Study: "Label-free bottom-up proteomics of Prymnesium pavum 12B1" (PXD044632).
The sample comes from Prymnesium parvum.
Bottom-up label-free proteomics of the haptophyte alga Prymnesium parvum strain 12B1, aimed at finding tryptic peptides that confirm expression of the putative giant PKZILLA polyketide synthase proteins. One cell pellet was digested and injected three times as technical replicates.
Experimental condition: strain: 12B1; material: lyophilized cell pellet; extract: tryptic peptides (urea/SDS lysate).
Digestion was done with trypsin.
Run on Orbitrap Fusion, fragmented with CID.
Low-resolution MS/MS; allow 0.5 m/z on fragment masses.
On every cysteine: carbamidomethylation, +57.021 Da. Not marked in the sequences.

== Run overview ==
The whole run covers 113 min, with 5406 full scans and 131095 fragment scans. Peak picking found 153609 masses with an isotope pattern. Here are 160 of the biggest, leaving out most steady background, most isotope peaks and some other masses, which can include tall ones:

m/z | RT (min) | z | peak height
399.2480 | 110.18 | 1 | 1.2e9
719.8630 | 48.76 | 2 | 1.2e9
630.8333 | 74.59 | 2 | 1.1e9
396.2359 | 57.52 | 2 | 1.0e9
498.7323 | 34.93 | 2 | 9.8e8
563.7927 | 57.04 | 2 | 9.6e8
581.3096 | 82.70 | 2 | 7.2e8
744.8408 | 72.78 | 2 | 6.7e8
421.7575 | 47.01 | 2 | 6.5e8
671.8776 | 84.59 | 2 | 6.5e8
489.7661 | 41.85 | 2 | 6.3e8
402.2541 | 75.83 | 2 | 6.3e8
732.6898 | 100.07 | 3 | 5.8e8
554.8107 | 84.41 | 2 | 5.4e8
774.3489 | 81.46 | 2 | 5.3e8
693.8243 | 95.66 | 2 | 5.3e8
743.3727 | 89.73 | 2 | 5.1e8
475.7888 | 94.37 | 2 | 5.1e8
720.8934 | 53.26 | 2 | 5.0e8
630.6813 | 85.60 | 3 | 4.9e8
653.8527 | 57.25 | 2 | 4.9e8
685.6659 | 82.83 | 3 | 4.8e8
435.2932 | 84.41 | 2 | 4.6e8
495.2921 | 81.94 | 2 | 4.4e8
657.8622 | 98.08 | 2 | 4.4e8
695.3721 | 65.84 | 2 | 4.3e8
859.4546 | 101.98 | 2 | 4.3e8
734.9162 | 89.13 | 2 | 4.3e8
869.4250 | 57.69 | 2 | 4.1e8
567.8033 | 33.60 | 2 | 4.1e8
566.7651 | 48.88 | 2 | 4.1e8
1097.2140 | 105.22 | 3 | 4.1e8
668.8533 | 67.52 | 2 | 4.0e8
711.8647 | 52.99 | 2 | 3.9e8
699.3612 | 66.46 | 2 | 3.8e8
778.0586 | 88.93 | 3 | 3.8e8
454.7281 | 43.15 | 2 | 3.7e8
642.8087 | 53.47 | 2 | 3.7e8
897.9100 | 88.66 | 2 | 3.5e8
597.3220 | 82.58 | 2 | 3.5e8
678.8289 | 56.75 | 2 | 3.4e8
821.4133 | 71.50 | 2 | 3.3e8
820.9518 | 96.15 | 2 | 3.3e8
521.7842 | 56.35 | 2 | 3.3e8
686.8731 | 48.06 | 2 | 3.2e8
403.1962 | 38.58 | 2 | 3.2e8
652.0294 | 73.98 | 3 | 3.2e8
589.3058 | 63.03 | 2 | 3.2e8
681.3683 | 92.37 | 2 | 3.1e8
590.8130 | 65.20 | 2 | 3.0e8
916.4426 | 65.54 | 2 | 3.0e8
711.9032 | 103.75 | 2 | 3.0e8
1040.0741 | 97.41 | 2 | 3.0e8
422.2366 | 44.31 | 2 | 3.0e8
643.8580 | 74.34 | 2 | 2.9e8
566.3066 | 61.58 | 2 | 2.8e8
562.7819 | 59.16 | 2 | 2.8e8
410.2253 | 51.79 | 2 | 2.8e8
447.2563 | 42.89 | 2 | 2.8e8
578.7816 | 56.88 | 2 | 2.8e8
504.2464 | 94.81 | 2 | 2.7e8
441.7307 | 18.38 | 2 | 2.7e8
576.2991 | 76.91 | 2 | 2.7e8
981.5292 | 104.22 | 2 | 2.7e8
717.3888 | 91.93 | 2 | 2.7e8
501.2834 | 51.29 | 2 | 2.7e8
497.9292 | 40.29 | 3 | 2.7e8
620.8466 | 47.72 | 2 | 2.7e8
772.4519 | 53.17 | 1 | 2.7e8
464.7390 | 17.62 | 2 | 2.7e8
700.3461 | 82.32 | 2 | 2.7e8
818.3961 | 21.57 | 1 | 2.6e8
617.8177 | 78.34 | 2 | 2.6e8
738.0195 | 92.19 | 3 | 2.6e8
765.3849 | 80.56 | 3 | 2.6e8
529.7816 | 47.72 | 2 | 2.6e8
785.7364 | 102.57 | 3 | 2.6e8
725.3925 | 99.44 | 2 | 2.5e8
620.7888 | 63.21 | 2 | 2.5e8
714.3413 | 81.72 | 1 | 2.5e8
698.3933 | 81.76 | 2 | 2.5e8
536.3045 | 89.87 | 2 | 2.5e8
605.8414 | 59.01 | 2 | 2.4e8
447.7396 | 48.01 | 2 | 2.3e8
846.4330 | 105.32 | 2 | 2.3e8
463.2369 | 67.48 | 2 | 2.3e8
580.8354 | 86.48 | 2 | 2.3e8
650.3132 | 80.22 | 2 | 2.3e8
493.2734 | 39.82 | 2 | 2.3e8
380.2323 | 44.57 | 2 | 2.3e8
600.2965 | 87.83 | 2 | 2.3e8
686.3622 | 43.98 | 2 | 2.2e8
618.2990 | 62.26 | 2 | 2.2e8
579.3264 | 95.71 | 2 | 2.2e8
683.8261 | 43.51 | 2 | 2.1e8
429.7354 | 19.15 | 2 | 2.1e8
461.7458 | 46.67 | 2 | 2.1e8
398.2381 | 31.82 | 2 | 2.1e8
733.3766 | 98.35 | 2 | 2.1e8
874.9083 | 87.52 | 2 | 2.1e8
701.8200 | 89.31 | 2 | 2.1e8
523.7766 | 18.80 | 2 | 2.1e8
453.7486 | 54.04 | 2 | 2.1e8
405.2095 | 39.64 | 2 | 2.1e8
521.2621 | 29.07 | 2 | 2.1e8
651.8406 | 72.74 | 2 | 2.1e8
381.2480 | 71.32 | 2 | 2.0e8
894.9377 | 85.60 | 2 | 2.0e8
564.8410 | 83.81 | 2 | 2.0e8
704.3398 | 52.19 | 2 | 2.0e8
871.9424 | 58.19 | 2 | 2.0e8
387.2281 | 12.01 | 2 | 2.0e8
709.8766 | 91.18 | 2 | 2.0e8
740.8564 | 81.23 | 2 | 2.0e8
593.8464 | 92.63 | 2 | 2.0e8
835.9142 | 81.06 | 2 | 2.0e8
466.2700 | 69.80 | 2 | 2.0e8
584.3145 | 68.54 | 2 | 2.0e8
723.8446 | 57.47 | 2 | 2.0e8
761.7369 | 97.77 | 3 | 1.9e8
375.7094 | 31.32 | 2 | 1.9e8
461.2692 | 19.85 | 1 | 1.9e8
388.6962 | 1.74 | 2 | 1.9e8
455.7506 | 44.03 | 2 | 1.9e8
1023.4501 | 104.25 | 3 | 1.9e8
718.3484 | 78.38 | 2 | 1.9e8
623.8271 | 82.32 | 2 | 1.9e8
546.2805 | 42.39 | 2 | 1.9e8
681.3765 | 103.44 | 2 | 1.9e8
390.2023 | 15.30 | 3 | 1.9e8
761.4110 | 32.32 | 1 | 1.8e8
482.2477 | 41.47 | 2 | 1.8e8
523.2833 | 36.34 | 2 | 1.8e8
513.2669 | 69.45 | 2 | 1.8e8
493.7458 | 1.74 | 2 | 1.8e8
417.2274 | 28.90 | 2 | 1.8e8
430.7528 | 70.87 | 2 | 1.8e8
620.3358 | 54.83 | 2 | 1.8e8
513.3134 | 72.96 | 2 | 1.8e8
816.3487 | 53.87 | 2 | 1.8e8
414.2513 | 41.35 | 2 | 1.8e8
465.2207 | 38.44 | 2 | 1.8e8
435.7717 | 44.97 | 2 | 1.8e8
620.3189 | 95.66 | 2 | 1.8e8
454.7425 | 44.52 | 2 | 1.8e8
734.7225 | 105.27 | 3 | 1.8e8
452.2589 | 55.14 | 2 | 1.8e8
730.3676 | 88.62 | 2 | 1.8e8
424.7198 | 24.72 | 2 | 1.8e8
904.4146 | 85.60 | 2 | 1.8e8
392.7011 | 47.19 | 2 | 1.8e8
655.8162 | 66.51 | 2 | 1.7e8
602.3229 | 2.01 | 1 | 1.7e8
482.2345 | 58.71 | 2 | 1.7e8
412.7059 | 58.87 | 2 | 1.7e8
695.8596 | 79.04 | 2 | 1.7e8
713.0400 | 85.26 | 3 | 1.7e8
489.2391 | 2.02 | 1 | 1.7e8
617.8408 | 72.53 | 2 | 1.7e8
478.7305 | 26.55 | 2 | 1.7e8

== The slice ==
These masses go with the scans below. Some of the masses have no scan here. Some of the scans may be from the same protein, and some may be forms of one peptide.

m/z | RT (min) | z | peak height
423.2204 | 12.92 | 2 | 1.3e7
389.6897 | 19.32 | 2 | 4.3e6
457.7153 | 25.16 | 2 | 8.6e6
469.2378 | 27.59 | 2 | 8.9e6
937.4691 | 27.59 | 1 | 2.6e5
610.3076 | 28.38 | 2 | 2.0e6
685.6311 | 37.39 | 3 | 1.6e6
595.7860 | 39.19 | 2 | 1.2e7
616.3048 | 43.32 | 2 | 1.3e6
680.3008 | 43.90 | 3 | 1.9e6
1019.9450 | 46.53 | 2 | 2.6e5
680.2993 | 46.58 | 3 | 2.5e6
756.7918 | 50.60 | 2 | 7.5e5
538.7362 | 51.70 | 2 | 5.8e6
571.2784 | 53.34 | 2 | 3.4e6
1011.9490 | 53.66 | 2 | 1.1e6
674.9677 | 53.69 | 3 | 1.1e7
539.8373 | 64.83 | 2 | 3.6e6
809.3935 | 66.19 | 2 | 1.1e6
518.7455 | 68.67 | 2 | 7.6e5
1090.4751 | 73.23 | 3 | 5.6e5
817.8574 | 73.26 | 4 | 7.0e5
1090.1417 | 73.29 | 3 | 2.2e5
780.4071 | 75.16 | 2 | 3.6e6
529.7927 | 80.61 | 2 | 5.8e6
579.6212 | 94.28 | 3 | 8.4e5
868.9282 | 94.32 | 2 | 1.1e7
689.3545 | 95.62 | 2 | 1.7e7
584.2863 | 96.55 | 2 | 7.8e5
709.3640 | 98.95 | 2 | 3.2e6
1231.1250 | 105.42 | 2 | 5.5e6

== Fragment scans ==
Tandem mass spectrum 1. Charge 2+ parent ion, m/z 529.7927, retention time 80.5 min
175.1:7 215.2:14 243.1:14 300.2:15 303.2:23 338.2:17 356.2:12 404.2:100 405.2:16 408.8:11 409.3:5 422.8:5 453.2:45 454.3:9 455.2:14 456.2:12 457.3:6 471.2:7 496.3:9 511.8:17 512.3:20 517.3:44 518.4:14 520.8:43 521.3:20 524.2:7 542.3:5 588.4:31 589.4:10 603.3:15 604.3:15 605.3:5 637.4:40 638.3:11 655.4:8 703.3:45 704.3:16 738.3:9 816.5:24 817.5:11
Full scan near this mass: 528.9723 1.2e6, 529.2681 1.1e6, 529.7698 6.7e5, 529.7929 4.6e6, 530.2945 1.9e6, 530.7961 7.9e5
Marked peaks: 175.1 (y1 +R), 303.2 (y2 +Q), 404.2 (y3 +T), 517.3 (y4 +L), 588.4 (y5 +A), 703.3 (y6 +D), 816.5 (y7 +L), 408.8 (y7(2+)), 243.1 (b2 +EL), 356.2 (b3 +L), 471.2 (b4 +D), 542.3 (b5 +A), 655.4 (b6 +L), 338.2 (b3-H2O), 453.2 (b4-H2O), 524.2 (b5-H2O), 637.4 (b6-H2O), 738.3 (b7-H2O), 215.2 (a2), 520.8 (p-H2O(2+)), 405.2 (y3 13C), 454.3 (b4-H2O 13C), 518.4 (y4 13C), 589.4 (y5 13C), 638.3 (b6-H2O 13C), 704.3 (y6 13C), 817.5 (y7 13C)
First choice: ELLDALTQR
P(correct): 99%
Competing matches: none found

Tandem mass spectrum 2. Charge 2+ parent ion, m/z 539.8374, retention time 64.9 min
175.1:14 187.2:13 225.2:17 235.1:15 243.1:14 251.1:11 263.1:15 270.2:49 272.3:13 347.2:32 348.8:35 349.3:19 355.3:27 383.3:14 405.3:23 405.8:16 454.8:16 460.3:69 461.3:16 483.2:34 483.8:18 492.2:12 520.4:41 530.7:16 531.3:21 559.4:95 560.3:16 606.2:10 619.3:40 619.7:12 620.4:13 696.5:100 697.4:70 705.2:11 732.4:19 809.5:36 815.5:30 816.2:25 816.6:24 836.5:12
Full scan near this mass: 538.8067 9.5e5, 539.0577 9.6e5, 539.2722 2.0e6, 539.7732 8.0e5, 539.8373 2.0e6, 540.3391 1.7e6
Marked peaks: 175.1 (y1 +R), 347.2 (y3 +TA), 460.3 (y4 +L), 559.4 (y5 +V), 696.5 (y6 +H), 348.8 (y6(2+)), 809.5 (y7 +L), 405.3 (y7(2+)), 454.8 (y8(2+) +V), 483.2 (y9(2+) +G), 270.2 (b3 +IGV), 383.3 (b4 +L), 520.4 (b5 +H), 619.3 (b6 +V), 732.4 (b7 +L), 815.5 (b8-H2O), 355.3 (a4), 530.7 (p-H2O(2+)), 461.3 (y4 13C), 560.3 (y5 13C)
First choice: IGVLHVLTAR
P(correct): 99%
Competing matches: none found

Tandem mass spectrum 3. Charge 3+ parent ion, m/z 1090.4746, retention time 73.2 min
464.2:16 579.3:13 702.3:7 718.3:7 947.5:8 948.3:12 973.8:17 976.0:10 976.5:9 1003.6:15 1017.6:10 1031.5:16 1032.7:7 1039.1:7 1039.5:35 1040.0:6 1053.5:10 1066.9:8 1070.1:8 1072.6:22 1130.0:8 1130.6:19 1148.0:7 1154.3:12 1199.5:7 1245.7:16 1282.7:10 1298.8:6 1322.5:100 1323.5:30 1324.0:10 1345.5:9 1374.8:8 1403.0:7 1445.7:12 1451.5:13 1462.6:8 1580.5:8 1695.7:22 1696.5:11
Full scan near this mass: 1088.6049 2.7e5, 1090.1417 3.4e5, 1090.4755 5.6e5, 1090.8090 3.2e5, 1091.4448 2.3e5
Marked peaks: 464.2 (y4), 579.3 (y5 +D), 1039.5 (y9), 1154.3 (y10 +D), 1322.5 (y12 +PA), 1451.5 (y13 +E), 1580.5 (y14 +E), 1695.7 (y15 +D), 948.3 (y17(2+) +AK), 1070.1 (y19(2+) +DE), 718.3 (b7), 1031.5 (b10 +EAL), 1130.6 (b11 +V), 1245.7 (b12 +D), 1445.7 (b14 +EA), 973.8 (b18(2+)), 1345.5 (b25(2+)), 1403.0 (b26(2+) +D), 1003.6 (y18-H2O(2+) or a10), 1032.7 (b10 13C), 1323.5 (y12 13C), 1696.5 (y15 13C)
First choice: KGTTQSDEALVDEAKDEEPADSEEDDFAAR via the M+1 peak
P(correct): 90%
Competing matches: none found

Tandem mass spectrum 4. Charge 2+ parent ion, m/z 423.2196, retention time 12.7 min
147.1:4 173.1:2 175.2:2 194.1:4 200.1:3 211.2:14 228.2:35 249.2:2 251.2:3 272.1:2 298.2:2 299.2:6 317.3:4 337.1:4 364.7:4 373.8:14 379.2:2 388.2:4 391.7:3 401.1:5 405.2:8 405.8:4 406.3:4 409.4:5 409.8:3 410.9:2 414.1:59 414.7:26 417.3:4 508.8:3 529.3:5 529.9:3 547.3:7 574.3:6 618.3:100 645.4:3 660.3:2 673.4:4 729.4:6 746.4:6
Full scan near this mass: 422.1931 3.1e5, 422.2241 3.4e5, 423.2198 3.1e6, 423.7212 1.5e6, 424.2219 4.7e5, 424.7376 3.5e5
Marked peaks: 147.1 (y1 +K), 317.3 (y3 +VA), 547.3 (y5 +DD), 618.3 (y6 +A), 746.4 (y7 +Q), 373.8 (y7(2+)), 228.2 (b2 +VQ), 729.4 (y7-NH3), 211.2 (b2-NH3)
First choice: VQADDVAK
P(correct): 99%
Competing matches: none found

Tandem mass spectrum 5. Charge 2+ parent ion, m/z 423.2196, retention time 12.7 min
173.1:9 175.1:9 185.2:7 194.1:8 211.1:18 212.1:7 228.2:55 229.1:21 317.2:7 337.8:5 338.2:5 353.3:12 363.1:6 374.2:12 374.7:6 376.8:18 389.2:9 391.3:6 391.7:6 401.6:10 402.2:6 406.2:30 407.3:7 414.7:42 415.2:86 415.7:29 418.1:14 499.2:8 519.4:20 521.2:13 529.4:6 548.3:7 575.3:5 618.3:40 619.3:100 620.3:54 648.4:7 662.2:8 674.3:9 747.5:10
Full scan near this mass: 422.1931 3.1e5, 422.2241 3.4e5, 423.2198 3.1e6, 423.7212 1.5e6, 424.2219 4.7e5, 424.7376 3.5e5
The same precursor as scan 4 and at about the same time. Shared peaks include scan 4's b2, y3 and y6.
Marked peaks: 317.2 (y3 +VAK), 618.3 (y6 +ADD), 228.2 (b2 +VQ), 211.1 (b2-NH3)
First choice: VQADDVAK
P(correct): 80%
Competing matches: none found

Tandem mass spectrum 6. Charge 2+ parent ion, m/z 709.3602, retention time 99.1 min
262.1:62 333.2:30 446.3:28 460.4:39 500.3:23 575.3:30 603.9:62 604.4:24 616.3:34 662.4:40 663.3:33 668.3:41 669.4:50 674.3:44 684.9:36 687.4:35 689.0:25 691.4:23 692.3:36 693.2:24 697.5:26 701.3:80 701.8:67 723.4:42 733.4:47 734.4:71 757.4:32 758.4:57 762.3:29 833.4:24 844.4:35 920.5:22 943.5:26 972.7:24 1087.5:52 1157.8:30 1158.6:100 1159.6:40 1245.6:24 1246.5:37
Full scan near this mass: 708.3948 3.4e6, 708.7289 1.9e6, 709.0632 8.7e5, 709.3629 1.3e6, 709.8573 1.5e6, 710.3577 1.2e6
Marked peaks: -
First choice: not identified

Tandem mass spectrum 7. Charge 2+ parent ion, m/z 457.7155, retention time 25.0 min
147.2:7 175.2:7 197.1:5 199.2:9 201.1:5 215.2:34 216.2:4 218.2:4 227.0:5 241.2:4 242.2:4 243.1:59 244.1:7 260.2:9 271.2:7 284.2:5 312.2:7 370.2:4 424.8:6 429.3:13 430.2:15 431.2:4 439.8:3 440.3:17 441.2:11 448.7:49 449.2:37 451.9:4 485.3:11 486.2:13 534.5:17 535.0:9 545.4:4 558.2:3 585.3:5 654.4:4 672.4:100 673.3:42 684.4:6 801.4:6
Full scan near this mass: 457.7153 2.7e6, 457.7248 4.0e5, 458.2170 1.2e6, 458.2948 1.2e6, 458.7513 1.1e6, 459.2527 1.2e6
Marked peaks: 147.2 (y1 +K), 585.3 (y5), 672.4 (y6 +S), 801.4 (y7 +E), 243.1 (b2 +LE), 654.4 (y6-H2O), 312.2 (b3-H2O), 370.2 (b4-NH3), 215.2 (a2), 448.7 (p-H2O(2+)), 673.3 (y6 13C)
First choice: LESGMYSK
P(correct): 99%
Competing matches: none found

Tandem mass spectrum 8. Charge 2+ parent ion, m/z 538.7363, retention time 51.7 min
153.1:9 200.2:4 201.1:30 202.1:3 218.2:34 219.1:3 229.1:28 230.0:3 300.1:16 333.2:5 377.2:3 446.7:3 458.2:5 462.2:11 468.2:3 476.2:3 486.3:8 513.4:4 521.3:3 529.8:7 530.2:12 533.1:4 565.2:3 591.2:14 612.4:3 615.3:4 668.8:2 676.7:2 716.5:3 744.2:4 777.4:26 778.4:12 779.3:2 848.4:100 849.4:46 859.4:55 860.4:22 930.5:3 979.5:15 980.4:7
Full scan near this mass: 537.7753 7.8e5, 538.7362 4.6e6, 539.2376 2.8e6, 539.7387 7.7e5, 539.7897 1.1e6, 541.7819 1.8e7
Marked peaks: 218.2 (y2 +AK), 333.2 (y3 +D), 462.2 (y4 +E), 591.2 (y5 +E), 777.4 (y6 +W), 848.4 (y7 +A), 979.5 (y8 +M), 229.1 (b2 +PM), 300.1 (b3 +A), 486.3 (b4 +W), 615.3 (b5 +E), 744.2 (b6 +E), 859.4 (b7 +D), 930.5 (b8 +A), 200.2 (y2-H2O), 468.2 (b4-H2O), 458.2 (a4), 201.1 (a2 or y2-NH3), 529.8 (p-H2O(2+)), 778.4 (y6 13C), 849.4 (y7 13C), 860.4 (b7 13C), 980.4 (y8 13C)
First choice: PMAWEEDAK
P(correct): 99%
Competing matches: none found

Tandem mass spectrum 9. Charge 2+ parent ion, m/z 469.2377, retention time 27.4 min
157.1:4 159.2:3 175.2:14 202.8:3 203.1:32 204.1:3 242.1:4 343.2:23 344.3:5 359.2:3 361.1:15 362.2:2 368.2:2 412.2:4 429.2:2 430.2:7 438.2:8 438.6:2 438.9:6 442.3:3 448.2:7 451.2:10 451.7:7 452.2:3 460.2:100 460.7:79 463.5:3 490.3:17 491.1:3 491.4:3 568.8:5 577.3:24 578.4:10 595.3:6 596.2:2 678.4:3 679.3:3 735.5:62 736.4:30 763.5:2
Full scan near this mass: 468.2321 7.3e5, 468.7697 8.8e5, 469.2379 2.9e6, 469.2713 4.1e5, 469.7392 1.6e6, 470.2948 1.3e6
Marked peaks: 343.2 (y3 +PAR), 490.3 (y4 +F), 577.3 (y5 +S), 678.4 (y6 +T), 735.5 (y7 +G), 368.2 (y7(2+)), 203.1 (b2 +TT), 361.1 (b4 +GT), 448.2 (b5 +S), 595.3 (b6 +F), 763.5 (b8 +PA), 157.1 (y1-H2O), 242.1 (b3-H2O), 430.2 (b5-H2O), 175.2 (y1 or a2), 460.2 (p-H2O(2+)), 362.2 (b4 13C), 491.1 (y4 13C), 578.4 (y5 13C), 596.2 (b6 13C), 736.4 (y7 13C)
First choice: TTGTSFPAR
P(correct): 99%
Competing matches: none found

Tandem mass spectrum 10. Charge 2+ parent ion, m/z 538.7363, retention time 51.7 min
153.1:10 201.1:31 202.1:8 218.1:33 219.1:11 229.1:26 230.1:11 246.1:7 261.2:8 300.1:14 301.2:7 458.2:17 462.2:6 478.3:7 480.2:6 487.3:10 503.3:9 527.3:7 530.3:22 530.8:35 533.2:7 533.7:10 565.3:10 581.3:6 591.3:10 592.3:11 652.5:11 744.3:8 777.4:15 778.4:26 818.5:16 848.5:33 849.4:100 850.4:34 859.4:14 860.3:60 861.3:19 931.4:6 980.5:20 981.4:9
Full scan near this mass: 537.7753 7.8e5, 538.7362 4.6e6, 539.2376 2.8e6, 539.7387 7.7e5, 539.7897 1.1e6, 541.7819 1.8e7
The same precursor as scan 8 and at about the same time. Shared peaks include that scan's b3, b6, b7, y2, y4, y5, y6 and y7.
Marked peaks: 218.1 (y2 +AK), 462.2 (y4 +ED), 591.3 (y5 +E), 777.4 (y6 +W), 848.5 (y7 +A), 229.1 (b2 +PM), 300.1 (b3 +A), 744.3 (b6 +WEE), 859.4 (b7 +D), 201.1 (a2), 458.2 (a4)
First choice: PMAWEEDAK
P(correct): 99%
Competing matches: none found

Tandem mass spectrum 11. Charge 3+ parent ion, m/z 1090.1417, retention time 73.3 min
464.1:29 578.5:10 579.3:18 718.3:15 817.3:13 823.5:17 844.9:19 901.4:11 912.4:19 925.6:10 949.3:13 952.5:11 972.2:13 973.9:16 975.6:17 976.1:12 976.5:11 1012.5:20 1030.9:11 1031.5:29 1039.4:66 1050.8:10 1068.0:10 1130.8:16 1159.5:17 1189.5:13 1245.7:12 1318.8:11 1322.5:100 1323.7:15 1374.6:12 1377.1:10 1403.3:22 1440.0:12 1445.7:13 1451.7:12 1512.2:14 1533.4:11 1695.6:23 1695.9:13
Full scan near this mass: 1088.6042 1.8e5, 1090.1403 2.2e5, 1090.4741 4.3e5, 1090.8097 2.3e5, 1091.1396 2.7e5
Marked peaks: 464.1 (y4), 579.3 (y5 +D), 823.5 (y7 +ED), 952.5 (y8 +E), 1039.4 (y9 +S), 1322.5 (y12 +PAD), 1451.7 (y13 +E), 1695.6 (y15 +DE), 912.4 (y16(2+) +K), 1012.5 (y18(2+) +EA), 1377.1 (y25(2+)), 718.3 (b7), 1031.5 (b10 +EAL), 1130.8 (b11 +V), 1245.7 (b12 +D), 1374.6 (b13 +E), 1445.7 (b14 +A), 844.9 (b16(2+) +KD), 973.9 (b18(2+) +EE), 1159.5 (b22(2+)), 1403.3 (b26(2+)), 1512.2 (b28(2+) +FA), 1533.4 (y28-H2O(2+)), 901.4 (b9-NH3), 1323.7 (y12 13C)
First choice: KGTTQSDEALVDEAKDEEPADSEEDDFAAR
P(correct): 99%
Competing matches: none found

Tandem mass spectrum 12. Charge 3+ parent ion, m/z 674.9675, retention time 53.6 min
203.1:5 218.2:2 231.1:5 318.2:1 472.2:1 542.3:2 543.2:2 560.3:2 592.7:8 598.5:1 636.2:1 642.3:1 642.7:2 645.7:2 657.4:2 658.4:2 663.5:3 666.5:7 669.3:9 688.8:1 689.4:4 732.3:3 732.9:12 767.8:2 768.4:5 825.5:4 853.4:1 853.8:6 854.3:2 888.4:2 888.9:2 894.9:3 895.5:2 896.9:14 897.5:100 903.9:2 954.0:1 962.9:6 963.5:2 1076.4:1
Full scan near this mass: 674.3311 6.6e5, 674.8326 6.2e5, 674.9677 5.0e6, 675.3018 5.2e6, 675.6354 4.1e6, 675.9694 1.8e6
Marked peaks: 732.3 (y13(2+)), 853.8 (y16(2+) +GNA), 896.9 (y17(2+) +S), 231.1 (b2 +VM), 543.2 (b6-NH3), 203.1 (a2), 669.3 (p-H2O(3+))
First choice: VMSGNASSGRPMAWEEDAK
P(correct): 90%
Competing matches: none found

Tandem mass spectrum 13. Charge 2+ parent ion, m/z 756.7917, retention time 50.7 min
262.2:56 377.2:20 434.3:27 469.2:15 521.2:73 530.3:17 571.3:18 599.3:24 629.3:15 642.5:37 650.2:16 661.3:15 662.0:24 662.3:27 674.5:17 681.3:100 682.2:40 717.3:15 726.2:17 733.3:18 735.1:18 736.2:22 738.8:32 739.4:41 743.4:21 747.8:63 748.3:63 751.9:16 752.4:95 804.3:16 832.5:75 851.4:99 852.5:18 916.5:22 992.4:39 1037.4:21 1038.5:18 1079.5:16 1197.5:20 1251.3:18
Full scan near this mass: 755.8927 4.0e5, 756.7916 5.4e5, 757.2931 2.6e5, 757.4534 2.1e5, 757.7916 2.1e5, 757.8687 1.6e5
Marked peaks: 262.2 (y2 +SR), 377.2 (y3 +D), 434.3 (y4 +G), 521.2 (y5 +S), 681.3 (y6 +C), 752.4 (y7 +A), 851.4 (y8 +V), 1037.4 (y9 +W), 1197.5 (y10 +C), 599.3 (y10(2+)), 662.3 (b5), 832.5 (b7 +VA), 992.4 (b8 +C), 1079.5 (b9 +S), 1251.3 (b11 +GD), 743.4 (b6-H2O), 733.3 (a6), 804.3 (a7), 747.8 (p-H2O(2+)), 682.2 (y6 13C), 852.5 (y8 13C)
First choice: ADECWVACSGDSR
P(correct): 99%
Competing matches: none found

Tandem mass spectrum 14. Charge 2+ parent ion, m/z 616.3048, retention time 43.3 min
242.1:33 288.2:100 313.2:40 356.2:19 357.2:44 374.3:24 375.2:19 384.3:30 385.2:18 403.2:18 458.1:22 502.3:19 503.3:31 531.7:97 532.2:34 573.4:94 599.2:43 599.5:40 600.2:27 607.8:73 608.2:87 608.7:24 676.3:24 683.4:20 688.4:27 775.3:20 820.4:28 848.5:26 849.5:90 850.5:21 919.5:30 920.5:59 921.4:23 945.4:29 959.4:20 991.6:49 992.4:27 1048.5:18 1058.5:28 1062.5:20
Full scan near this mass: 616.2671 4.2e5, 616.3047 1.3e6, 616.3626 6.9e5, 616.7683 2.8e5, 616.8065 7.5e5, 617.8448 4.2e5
Marked peaks: 288.2 (y2 +IR), 573.4 (y5 +DAV), 688.4 (y6 +D), 848.5 (y7 +C), 919.5 (y8 +A), 531.7 (y10(2+) +AA), 242.1 (b3 +AVA), 313.2 (b4 +A), 384.3 (b5 +A), 356.2 (a5)
First choice: AVAAACDDAVIR
P(correct): 99%
Competing matches: none found

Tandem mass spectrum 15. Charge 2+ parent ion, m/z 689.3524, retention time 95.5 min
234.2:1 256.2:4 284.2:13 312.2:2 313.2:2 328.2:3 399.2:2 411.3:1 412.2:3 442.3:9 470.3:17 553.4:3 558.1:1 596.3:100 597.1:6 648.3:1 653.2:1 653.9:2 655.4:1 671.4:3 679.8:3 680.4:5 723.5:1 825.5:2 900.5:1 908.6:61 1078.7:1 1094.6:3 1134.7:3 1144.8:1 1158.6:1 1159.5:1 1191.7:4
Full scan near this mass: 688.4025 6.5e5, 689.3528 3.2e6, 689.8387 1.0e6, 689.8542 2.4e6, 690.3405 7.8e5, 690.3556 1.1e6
Marked peaks: 234.2 (y2 +SK), 908.6 (y8), 1094.6 (y9 +W), 1191.7 (y10 +P), 596.3 (y10(2+)), 653.9 (y11(2+) +D), 284.2 (b3 +ADP), 470.3 (b4 +W), 900.5 (b8-H2O), 256.2 (a3), 442.3 (a4), 680.4 (p-H2O(2+))
First choice: ADPWPYSTLISK
P(correct): 99%
Competing matches: none found

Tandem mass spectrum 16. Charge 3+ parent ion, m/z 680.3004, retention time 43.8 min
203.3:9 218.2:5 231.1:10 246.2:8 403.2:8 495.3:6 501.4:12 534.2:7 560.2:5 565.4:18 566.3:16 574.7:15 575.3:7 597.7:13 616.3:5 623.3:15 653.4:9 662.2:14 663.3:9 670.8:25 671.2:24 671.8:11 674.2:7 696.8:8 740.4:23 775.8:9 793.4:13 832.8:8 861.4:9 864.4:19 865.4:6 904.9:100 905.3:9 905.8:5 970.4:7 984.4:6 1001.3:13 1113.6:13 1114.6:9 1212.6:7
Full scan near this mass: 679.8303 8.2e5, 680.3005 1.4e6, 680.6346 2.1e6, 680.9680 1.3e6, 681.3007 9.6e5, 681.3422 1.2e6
Relative to scan 12, the neutral mass is about 16.00 Da heavier. Shared peaks include scan 12's b2. Shifted by that mass, divided by the ion's charge: scan 12's y13(2+) to 740.4, y16(2+) to 861.4, y17(2+) to 904.9.
Marked peaks: 218.2 (y2 +AK), 653.4 (y11(2+)), 696.8 (y12(2+) +S), 740.4 (y13(2+) +S), 775.8 (y14(2+) +A), 832.8 (y15(2+) +N), 861.4 (y16(2+) +G), 574.7 (y16(3+)), 904.9 (y17(2+) +S), 970.4 (y18(2+) +M), 231.1 (b2 +VM), 560.2 (b6)
First choice: VMSGNASSGRPM[Oxidation]AWEEDAK
P(correct): 65%
Competing matches: VMSGNASSGRPMAW[Oxidation]EEDAK, 30%

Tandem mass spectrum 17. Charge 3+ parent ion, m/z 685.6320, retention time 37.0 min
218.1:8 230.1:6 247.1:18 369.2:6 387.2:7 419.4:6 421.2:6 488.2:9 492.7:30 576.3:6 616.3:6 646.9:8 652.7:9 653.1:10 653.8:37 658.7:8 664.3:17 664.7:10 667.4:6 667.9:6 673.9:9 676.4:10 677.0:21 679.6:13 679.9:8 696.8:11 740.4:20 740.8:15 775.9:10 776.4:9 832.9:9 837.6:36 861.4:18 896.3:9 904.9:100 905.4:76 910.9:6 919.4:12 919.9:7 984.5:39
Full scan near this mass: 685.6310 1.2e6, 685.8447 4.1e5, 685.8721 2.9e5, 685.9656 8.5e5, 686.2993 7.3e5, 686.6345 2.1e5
Marked peaks: 218.1 (y2 +AK), 696.8 (y12(2+)), 740.4 (y13(2+) +S), 775.9 (y14(2+) +A), 832.9 (y15(2+) +N), 861.4 (y16(2+) +G), 904.9 (y17(2+) +S), 247.1 (b2 +VM[Oxidation]), 576.3 (b6), 919.4 (b17(2+)), 488.2 (b5-NH3 or y13-H2O(3+)), 679.9 (p-H2O(3+))
First choice: VM[Oxidation]SGNASSGRPM[Oxidation]AWEEDAK
P(correct): 90%
Competing matches: none found

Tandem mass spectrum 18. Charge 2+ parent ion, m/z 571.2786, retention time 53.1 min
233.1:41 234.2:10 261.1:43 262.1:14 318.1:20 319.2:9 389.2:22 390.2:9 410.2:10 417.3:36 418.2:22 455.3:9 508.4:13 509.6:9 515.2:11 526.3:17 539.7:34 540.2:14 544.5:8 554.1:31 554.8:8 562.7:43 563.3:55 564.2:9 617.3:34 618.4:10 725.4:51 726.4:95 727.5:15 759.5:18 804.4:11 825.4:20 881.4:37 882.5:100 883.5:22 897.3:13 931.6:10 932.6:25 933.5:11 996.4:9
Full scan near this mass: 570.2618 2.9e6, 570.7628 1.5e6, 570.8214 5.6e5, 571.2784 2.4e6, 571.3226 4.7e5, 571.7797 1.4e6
Marked peaks: 725.4 (y6), 881.4 (y8 +GV), 318.1 (b3 +M[Oxidation]LG), 417.3 (b4 +V), 233.1 (a2), 389.2 (a4), 261.1 (y2 or b2), 562.7 (p-H2O(2+)), 563.3 (p-NH3(2+))
First choice: M[Oxidation]LGVSETFNK
P(correct): 99%
Competing matches: none found

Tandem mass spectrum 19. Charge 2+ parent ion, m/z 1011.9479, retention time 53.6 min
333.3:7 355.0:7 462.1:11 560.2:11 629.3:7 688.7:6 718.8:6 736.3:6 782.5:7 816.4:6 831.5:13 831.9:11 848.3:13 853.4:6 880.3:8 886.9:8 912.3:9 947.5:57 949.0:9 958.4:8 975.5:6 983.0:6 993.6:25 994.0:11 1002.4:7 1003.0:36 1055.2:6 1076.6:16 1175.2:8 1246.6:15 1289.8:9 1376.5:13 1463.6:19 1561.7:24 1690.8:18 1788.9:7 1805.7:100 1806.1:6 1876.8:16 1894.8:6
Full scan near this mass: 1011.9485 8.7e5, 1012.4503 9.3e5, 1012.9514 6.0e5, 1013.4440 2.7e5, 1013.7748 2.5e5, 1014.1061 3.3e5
Against scan 8, the neutral mass is about 946.42 Da heavier. The peaks in common include that scan's y3, y4 and y7. Shifted by that mass: that scan's b3 to 1246.6 (b13 here), b5 to 1561.7 (b15 here), b6 to 1690.8 (b16 here), b7 to 1805.7 (b17 here), b8 to 1876.8 (b18 here).
Marked peaks: 333.3 (y3 +DAK), 462.1 (y4 +E), 848.3 (y7 +AWE), 1076.6 (y9 +PM), 1376.5 (y12 +SGR), 688.7 (y12(2+)), 1463.6 (y13 +S), 853.4 (y16(2+) +GNA), 560.2 (b6), 947.5 (b10), 1246.6 (b13 +PMA), 1561.7 (b15 +WE), 1690.8 (b16 +E), 1805.7 (b17 +D), 1876.8 (b18 +A), 629.3 (b7-H2O), 1003.0 (p-H2O(2+))
First choice: VMSGNASSGRPMAWEEDAK
P(correct): 99%
Competing matches: none found

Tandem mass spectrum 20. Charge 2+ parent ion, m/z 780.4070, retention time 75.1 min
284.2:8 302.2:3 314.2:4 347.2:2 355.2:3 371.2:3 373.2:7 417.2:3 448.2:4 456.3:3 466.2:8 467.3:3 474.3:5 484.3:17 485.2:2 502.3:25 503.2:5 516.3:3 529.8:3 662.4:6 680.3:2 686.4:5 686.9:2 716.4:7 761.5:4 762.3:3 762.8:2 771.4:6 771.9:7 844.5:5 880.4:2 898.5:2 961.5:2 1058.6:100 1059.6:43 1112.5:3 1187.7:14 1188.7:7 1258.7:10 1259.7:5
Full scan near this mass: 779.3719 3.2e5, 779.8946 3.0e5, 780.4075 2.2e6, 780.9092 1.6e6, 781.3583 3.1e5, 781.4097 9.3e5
Marked peaks: 347.2 (y3 +LSK), 448.2 (y4 +T), 662.4 (y6 +DV), 761.5 (y7 +V), 961.5 (y9 +EA), 1058.6 (y10 +P), 529.8 (y10(2+)), 1187.7 (y11 +E), 1258.7 (y12 +A), 686.4 (y13(2+) +I), 302.2 (b3 +STI), 373.2 (b4 +A), 502.3 (b5 +E), 898.5 (b9), 1112.5 (b11 +DV), 284.2 (b3-H2O), 355.2 (b4-H2O), 484.3 (b5-H2O), 880.4 (b9-H2O), 474.3 (a5), 485.2 (b5-H2O 13C), 503.2 (b5 13C), 1059.6 (y10 13C), 1188.7 (y11 13C), 1259.7 (y12 13C)
First choice: STIAEPEAVDVTLSK
P(correct): 99%
Competing matches: none found

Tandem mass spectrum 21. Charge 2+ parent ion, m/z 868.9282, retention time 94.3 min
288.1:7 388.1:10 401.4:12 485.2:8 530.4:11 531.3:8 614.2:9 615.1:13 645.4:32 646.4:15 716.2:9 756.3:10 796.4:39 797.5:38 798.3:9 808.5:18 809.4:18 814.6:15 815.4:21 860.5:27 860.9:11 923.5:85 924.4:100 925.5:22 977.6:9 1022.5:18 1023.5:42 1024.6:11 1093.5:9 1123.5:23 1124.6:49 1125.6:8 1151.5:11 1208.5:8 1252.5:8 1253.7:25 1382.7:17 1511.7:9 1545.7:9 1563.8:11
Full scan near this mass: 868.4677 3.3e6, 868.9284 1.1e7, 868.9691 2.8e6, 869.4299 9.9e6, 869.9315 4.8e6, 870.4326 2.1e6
Marked peaks: 288.1 (y2 +IR), 401.4 (y3 +L), 530.4 (y4 +E), 645.4 (y5 +D), 808.5 (y6 +Y), 923.5 (y7 +D), 1022.5 (y8 +V), 1123.5 (y9 +T), 1252.5 (y10 +E), 756.3 (y12(2+) +EE), 485.2 (b4), 814.6 (b7 +ETV), 796.4 (b7-H2O), 646.4 (y5 13C)
First choice: LIEEETVDYDELIR
P(correct): 99%
Competing matches: none found

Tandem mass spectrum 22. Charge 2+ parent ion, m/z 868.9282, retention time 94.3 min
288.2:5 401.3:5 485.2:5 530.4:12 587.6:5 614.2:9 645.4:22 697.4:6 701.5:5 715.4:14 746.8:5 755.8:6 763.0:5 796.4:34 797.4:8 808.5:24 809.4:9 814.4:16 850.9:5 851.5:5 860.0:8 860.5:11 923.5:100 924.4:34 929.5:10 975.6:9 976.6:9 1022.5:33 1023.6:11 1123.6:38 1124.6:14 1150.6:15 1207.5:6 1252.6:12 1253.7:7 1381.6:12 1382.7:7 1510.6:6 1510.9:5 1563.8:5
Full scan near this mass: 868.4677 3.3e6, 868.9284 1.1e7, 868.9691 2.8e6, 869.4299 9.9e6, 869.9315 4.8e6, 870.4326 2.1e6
The same precursor as scan 21 and at about the same time. Recurring here: scan 21's y3, y4, y5, y6, y7, y8, y9 and y10.
Marked peaks: 288.2 (y2 +IR), 401.3 (y3 +L), 530.4 (y4 +E), 645.4 (y5 +D), 808.5 (y6 +Y), 923.5 (y7 +D), 1022.5 (y8 +V), 1123.6 (y9 +T), 1252.6 (y10 +E), 1381.6 (y11 +E), 1510.6 (y12 +E), 755.8 (y12(2+)), 485.2 (b4), 614.2 (b5 +E), 715.4 (b6 +T), 814.4 (b7 +V), 929.5 (b8 +D), 1207.5 (b10 +YD), 746.8 (y12-H2O(2+)), 697.4 (b6-H2O), 796.4 (b7-H2O), 860.0 (p-H2O(2+)), 797.4 (b7-H2O 13C), 809.4 (y6 13C), 924.4 (y7 13C), 1023.6 (y8 13C), 1124.6 (y9 13C), 1253.7 (y10 13C), 1382.7 (y11 13C)
First choice: LIEEETVDYDELIR
P(correct): 99%
Competing matches: none found

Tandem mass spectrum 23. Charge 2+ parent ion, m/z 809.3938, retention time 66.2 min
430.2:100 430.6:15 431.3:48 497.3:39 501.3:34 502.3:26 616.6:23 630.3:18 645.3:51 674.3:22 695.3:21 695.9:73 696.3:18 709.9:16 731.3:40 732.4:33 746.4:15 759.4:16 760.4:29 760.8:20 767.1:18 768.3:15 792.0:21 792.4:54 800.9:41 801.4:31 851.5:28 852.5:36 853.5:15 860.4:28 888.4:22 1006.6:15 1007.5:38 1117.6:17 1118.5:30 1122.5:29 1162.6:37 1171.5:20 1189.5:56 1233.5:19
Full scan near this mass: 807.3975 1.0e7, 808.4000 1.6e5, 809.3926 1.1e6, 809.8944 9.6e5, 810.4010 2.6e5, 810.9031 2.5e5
Marked peaks: 430.2 (y4), 501.3 (y5 +A), 630.3 (y6 +E), 731.3 (y7 +T), 1006.6 (y9 +FQ), 616.6 (y11(2+) +PQ), 695.3 (y13(2+) +TG), 759.4 (b7), 1117.6 (b10 +QTE), 1171.5 (b11-NH3)
First choice: DITGPQFQTEAPTGR
P(correct): 99%
Competing matches: none found

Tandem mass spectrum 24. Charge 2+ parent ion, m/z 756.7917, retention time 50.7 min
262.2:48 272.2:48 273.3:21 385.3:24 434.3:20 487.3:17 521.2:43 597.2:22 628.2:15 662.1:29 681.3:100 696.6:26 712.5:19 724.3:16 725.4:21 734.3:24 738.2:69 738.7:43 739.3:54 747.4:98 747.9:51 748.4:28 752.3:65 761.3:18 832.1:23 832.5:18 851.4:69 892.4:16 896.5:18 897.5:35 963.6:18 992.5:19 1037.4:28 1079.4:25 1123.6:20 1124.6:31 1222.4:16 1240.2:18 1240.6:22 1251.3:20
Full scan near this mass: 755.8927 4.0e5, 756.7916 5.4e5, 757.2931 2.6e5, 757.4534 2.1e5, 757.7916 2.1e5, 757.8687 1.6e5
Same precursor as scan 13 and at about the same time. Recurring here: that scan's b11, y2, y4, y5, y6, y7, y8 and y9.
Marked peaks: 262.2 (y2 +SR), 434.3 (y4 +GD), 521.2 (y5 +S), 681.3 (y6 +C), 752.3 (y7 +A), 851.4 (y8 +V), 1037.4 (y9 +W), 662.1 (b5), 761.3 (b6 +V), 832.5 (b7 +A), 1079.4 (b9 +CS), 1251.3 (b11 +GD), 734.3 (y7-H2O), 712.5 (y12-H2O(2+)), 747.4 (p-H2O(2+))
First choice: ADECWVACSGDSR
P(correct): 99%
Competing matches: none found

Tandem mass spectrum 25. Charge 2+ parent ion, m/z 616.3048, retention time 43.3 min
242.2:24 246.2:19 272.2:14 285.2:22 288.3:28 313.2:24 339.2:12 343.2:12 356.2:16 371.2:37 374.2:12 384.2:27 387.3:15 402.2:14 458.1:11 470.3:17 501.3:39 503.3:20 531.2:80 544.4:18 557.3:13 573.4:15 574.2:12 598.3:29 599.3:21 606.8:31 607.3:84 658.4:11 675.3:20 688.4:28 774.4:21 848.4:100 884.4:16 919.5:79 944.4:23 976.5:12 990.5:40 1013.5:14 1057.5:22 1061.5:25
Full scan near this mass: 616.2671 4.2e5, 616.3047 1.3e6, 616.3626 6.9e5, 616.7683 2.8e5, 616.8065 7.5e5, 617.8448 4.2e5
Same precursor as scan 14 and at about the same time. Recurring here: scan 14's b3, b4, b5, y2, y5, y6, y7 and y8.
Marked peaks: 288.3 (y2 +IR), 387.3 (y3 +V), 573.4 (y5 +DA), 688.4 (y6 +D), 848.4 (y7 +C), 919.5 (y8 +A), 990.5 (y9 +A), 1061.5 (y10 +A), 531.2 (y10(2+)), 242.2 (b3 +AVA), 313.2 (b4 +A), 384.2 (b5 +A), 544.4 (b6 +C), 774.4 (b8 +DD), 944.4 (b10 +AV), 1057.5 (b11 +I), 285.2 (a4), 356.2 (a5), 607.3 (p-H2O(2+))
First choice: AVAAACDDAVIR
P(correct): 99%
Competing matches: none found

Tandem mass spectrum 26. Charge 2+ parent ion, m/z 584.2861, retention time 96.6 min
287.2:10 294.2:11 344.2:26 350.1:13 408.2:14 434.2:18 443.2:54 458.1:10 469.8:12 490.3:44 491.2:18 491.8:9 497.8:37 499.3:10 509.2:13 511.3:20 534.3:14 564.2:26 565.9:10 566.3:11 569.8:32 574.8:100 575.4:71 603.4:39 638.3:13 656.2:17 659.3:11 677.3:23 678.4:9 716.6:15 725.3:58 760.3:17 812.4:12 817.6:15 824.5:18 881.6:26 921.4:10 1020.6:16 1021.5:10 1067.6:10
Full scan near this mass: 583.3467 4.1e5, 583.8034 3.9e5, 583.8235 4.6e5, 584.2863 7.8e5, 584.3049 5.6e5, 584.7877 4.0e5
Against scan 18, this peptide measures about 26.02 Da heavier. The peaks in common include that scan's y6 and y8. Moved by the same mass: that scan's b3 to 344.2, b4 to 443.2.
Marked peaks: 408.2 (y3 +FNK), 509.2 (y4 +T), 638.3 (y5 +E), 725.3 (y6 +S), 824.5 (y7 +V), 881.6 (y8 +G), 497.8 (y9(2+) +L), 287.2 (b2 +[Acetyl]-ML), 344.2 (b3 +G), 443.2 (b4 +V), 659.3 (b6 +SE), 760.3 (b7 +T), 574.8 (p-H2O(2+))
First choice: [Acetyl]-MLGVSETFNK
P(correct): 99%
Competing matches: none found

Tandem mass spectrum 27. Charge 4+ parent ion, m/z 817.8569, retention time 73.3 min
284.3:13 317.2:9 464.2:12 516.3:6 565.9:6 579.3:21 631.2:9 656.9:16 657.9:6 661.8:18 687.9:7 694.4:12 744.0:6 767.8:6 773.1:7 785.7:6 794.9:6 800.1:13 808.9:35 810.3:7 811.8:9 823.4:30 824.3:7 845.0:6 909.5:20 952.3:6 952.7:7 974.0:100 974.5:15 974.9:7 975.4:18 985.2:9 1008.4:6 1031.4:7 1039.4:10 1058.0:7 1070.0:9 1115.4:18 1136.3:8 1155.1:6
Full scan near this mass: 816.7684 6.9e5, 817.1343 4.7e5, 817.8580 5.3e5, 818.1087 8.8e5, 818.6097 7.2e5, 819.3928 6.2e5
Same neutral mass as scan 11, at another charge and at about the same time. Recurring here: that scan's b10, b18(2+), y4, y5, y7, y8 and y9.
Marked peaks: 317.2 (y3 +AAR), 464.2 (y4 +F), 579.3 (y5 +D), 694.4 (y6 +D), 823.4 (y7 +E), 952.3 (y8 +E), 1039.4 (y9 +S), 661.8 (y12(2+) +PAD), 1070.0 (y19(2+)), 516.3 (b5), 1031.4 (b10), 565.9 (b11(2+) +V), 687.9 (b13(2+) +DE), 909.5 (b17(2+)), 974.0 (b18(2+) +E), 1058.0 (b20(2+) +PA), 1115.4 (b21(2+) +D), 824.3 (y7 13C)
First choice: KGTTQSDEALVDEAKDEEPADSEEDDFAAR
P(correct): 99%
Competing matches: none found

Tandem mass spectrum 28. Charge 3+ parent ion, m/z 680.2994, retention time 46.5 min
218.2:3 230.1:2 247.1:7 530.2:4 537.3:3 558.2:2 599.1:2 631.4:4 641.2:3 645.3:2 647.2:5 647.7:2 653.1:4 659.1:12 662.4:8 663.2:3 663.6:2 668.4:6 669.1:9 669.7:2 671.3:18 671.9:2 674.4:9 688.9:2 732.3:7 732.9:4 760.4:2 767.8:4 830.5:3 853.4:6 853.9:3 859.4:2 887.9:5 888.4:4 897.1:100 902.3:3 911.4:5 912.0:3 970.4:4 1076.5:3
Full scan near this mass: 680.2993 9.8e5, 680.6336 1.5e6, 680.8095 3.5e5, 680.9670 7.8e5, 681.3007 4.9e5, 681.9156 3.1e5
Compared with scan 17, the neutral mass is about 16.00 Da lighter. Shared peaks include scan 17's b2 and y2. Shifted by that mass, divided by the ion's charge: that scan's b17(2+) to 911.4, y12(2+) to 688.9, y14(2+) to 767.8, y16(2+) to 853.4, y17(2+) to 897.1.
Marked peaks: 218.2 (y2 +AK), 1076.5 (y9), 688.9 (y12(2+) +SGR), 767.8 (y14(2+) +AS), 853.4 (y16(2+) +GN), 897.1 (y17(2+) +S), 970.4 (y18(2+) +M[Oxidation]), 247.1 (b2 +VM[Oxidation]), 911.4 (b17(2+)), 760.4 (y6-NH3), 558.2 (b6-H2O), 674.4 (p-H2O(3+))
First choice: VM[Oxidation]SGNASSGRPMAWEEDAK
P(correct): 99%
Competing matches: none found

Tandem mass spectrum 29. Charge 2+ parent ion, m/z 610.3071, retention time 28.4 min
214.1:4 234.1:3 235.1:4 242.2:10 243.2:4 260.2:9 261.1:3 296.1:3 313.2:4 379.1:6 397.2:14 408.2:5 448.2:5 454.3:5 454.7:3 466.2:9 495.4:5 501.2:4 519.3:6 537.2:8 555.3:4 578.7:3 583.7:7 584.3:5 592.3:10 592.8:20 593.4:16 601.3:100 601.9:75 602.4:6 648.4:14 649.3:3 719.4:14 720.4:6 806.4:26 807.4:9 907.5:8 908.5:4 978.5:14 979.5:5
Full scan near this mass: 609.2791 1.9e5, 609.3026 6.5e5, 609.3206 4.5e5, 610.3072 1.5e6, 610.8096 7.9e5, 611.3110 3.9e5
Marked peaks: 519.3 (y5), 648.4 (y6 +E), 719.4 (y7 +A), 806.4 (y8 +S), 907.5 (y9 +T), 454.3 (y9(2+)), 978.5 (y10 +A), 242.2 (b2 +QL), 313.2 (b3 +A), 296.1 (b3-NH3), 397.2 (b4-NH3), 555.3 (b6-NH3), 214.1 (a2), 601.3 (p-H2O(2+)), 649.3 (y6 13C), 720.4 (y7 13C), 807.4 (y8 13C), 908.5 (y9 13C), 979.5 (y10 13C)
First choice: QLATSAEDGTVK
P(correct): 99%
Competing matches: none found

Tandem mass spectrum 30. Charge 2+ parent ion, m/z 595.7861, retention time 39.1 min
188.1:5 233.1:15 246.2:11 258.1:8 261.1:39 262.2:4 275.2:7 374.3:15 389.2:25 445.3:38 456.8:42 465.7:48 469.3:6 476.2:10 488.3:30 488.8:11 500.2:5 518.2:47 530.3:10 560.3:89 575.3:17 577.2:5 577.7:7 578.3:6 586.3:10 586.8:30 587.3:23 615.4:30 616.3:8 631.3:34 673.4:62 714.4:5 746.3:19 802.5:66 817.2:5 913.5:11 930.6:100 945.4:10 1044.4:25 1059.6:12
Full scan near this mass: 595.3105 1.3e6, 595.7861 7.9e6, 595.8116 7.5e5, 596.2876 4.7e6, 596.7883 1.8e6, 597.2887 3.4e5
Marked peaks: 246.2 (y2 +VK), 374.3 (y3 +Q), 445.3 (y4 +A), 560.3 (y5 +D), 673.4 (y6 +I), 802.5 (y7 +E), 930.6 (y8 +Q), 465.7 (y8(2+)), 1059.6 (y9 +E), 530.3 (y9(2+)), 261.1 (b2 +ME), 389.2 (b3 +Q), 518.2 (b4 +E), 631.3 (b5 +I), 746.3 (b6 +D), 817.2 (b7 +A), 945.4 (b8 +Q), 1044.4 (b9 +V), 913.5 (y8-NH3), 500.2 (b4-H2O), 233.1 (a2), 586.8 (p-H2O(2+))
First choice: MEQEIDAQVK
P(correct): 99%
Competing matches: none found

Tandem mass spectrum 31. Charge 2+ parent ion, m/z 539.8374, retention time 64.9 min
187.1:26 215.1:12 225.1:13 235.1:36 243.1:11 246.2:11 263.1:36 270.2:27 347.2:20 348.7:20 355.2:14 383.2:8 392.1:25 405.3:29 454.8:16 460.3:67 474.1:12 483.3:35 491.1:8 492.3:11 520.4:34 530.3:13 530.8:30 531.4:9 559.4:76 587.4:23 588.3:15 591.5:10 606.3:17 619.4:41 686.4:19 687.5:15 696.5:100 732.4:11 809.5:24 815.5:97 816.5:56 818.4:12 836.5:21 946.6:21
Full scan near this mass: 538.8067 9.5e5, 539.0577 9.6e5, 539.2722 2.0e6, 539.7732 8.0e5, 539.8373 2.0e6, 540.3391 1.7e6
The same precursor as scan 2 and at about the same time. Recurring here: that scan's y4, y5, y6, y6(2+), y7, y7(2+), y8(2+) and y9(2+).
Marked peaks: 246.2 (y2 +AR), 347.2 (y3 +T), 460.3 (y4 +L), 559.4 (y5 +V), 696.5 (y6 +H), 348.7 (y6(2+)), 809.5 (y7 +L), 405.3 (y7(2+)), 454.8 (y8(2+) +V), 483.3 (y9(2+) +G), 270.2 (b3 +IGV), 383.2 (b4 +L), 520.4 (b5 +H), 619.4 (b6 +V), 732.4 (b7 +L), 815.5 (b8-H2O), 355.2 (a4), 492.3 (a5), 530.8 (p-H2O(2+)), 816.5 (b8-H2O 13C)
First choice: IGVLHVLTAR
P(correct): 99%
Competing matches: none found

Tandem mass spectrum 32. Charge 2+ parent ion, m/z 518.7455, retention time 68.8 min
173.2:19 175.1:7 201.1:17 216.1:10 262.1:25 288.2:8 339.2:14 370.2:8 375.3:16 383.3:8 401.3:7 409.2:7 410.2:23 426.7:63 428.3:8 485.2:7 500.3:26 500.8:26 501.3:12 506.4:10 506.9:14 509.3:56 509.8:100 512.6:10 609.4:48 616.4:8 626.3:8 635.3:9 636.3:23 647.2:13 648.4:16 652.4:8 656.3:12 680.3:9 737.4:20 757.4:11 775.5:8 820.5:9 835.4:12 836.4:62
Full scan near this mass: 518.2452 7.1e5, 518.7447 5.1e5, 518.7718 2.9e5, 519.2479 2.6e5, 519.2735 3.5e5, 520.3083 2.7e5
Marked peaks: 175.1 (y1 +R), 636.3 (y4 +WDC), 375.3 (y5(2+) +L), 836.4 (y6 +S), 201.1 (b2 +TV), 288.2 (b3 +S), 401.3 (b4 +L), 383.3 (b4-H2O), 173.2 (a2), 509.8 (p-H2O(2+))
First choice: TVSLWDCR
P(correct): 55%
Competing matches: none found

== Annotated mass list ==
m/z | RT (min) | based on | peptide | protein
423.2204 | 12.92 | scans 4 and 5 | VQADDVAK | AAA+ ATPase domain-containing protein (A0AB34JR43)
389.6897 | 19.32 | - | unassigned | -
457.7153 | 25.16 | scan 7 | LESGMYSK | AAA+ ATPase domain-containing protein (A0AB34JR43)
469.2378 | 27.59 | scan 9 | TTGTSFPAR | AAA+ ATPase domain-containing protein (A0AB34JR43)
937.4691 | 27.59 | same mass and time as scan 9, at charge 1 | TTGTSFPAR | AAA+ ATPase domain-containing protein (A0AB34JR43)
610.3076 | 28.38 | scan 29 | QLATSAEDGTVK | Sperm-associated antigen 16 protein (A0AB34K9V2)
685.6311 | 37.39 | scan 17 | VM[Oxidation]SGNASSGRPM[Oxidation]AWEEDAK | Glutathione transferase (A0AB34JQ96)
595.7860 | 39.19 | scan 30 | MEQEIDAQVK | AAA+ ATPase domain-containing protein (A0AB34JR43)
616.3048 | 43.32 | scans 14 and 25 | AVAAACDDAVIR | Sperm-associated antigen 16 protein (A0AB34K9V2)
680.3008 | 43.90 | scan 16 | VMSGNASSGRPM[Oxidation]AWEEDAK (site uncertain) | Glutathione transferase (A0AB34JQ96)
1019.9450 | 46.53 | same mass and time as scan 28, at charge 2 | VM[Oxidation]SGNASSGRPMAWEEDAK | Glutathione transferase (A0AB34JQ96)
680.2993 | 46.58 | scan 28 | VM[Oxidation]SGNASSGRPMAWEEDAK | Glutathione transferase (A0AB34JQ96)
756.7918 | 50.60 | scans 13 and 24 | ADECWVACSGDSR | PPM-type phosphatase domain-containing protein (A0AB34JXN6)
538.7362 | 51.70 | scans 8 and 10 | PMAWEEDAK | Glutathione transferase (A0AB34JQ96)
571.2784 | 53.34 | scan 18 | M[Oxidation]LGVSETFNK | Glutathione transferase (A0AB34JQ96)
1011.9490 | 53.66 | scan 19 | VMSGNASSGRPMAWEEDAK | Glutathione transferase (A0AB34JQ96)
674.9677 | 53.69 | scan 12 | VMSGNASSGRPMAWEEDAK | Glutathione transferase (A0AB34JQ96)
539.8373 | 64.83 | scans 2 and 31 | IGVLHVLTAR | Glutathione transferase (A0AB34JQ96)
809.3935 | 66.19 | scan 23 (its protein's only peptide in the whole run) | DITGPQFQTEAPTGR | Uncharacterized protein (A0AB34JKH8) (rests on one peptide)
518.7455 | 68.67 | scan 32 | TVSLWDCR (uncertain) | Sperm-associated antigen 16 protein (A0AB34K9V2), if the peptide is right
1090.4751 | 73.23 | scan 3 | KGTTQSDEALVDEAKDEEPADSEEDDFAAR via the M+1 peak | PPM-type phosphatase domain-containing protein (A0AB34JXN6)
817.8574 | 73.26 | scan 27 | KGTTQSDEALVDEAKDEEPADSEEDDFAAR | PPM-type phosphatase domain-containing protein (A0AB34JXN6)
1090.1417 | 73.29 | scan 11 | KGTTQSDEALVDEAKDEEPADSEEDDFAAR | PPM-type phosphatase domain-containing protein (A0AB34JXN6)
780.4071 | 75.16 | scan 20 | STIAEPEAVDVTLSK | PPM-type phosphatase domain-containing protein (A0AB34JXN6)
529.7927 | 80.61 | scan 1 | ELLDALTQR | AAA+ ATPase domain-containing protein (A0AB34JR43)
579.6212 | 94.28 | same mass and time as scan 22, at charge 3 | LIEEETVDYDELIR | AAA+ ATPase domain-containing protein (A0AB34JR43)
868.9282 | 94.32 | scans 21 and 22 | LIEEETVDYDELIR | AAA+ ATPase domain-containing protein (A0AB34JR43)
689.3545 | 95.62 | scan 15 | ADPWPYSTLISK | AAA+ ATPase domain-containing protein (A0AB34JR43)
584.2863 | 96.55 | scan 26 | [Acetyl]-MLGVSETFNK | Glutathione transferase (A0AB34JQ96)
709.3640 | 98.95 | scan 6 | unassigned | -
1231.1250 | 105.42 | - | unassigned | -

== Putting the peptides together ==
- Scans 1, 4, 7, 9, 15, 21, 22 and 30: 7 peptides of AAA+ ATPase domain-containing protein (AB1Y20_018915, A0AB34JR43). These scans cover residues 63-82, 452-460, 509-516, 596-605 and 624-646 of its 659 residues. Scan 5 may belong here too.
- Scans 2, 8, 10, 12, 16, 17, 18, 19, 26, 28 and 31: 4 peptides of Glutathione transferase (AB1Y20_019016, A0AB34JQ96). These scans cover residues 1-10, 23-32 and 35-53 of its 163 residues.
- Scans 3, 11, 13, 20, 24 and 27: 3 peptides of PPM-type phosphatase domain-containing protein (AB1Y20_015142, A0AB34JXN6). These scans cover residues 8-22, 216-228 and 439-468 of its 495 residues.
- Scans 14, 25 and 29: 2 peptides of Sperm-associated antigen 16 protein (AB1Y20_000549, A0AB34K9V2). These scans cover residues 356-367 and 525-536 of its 581 residues. Scan 32 may belong here too.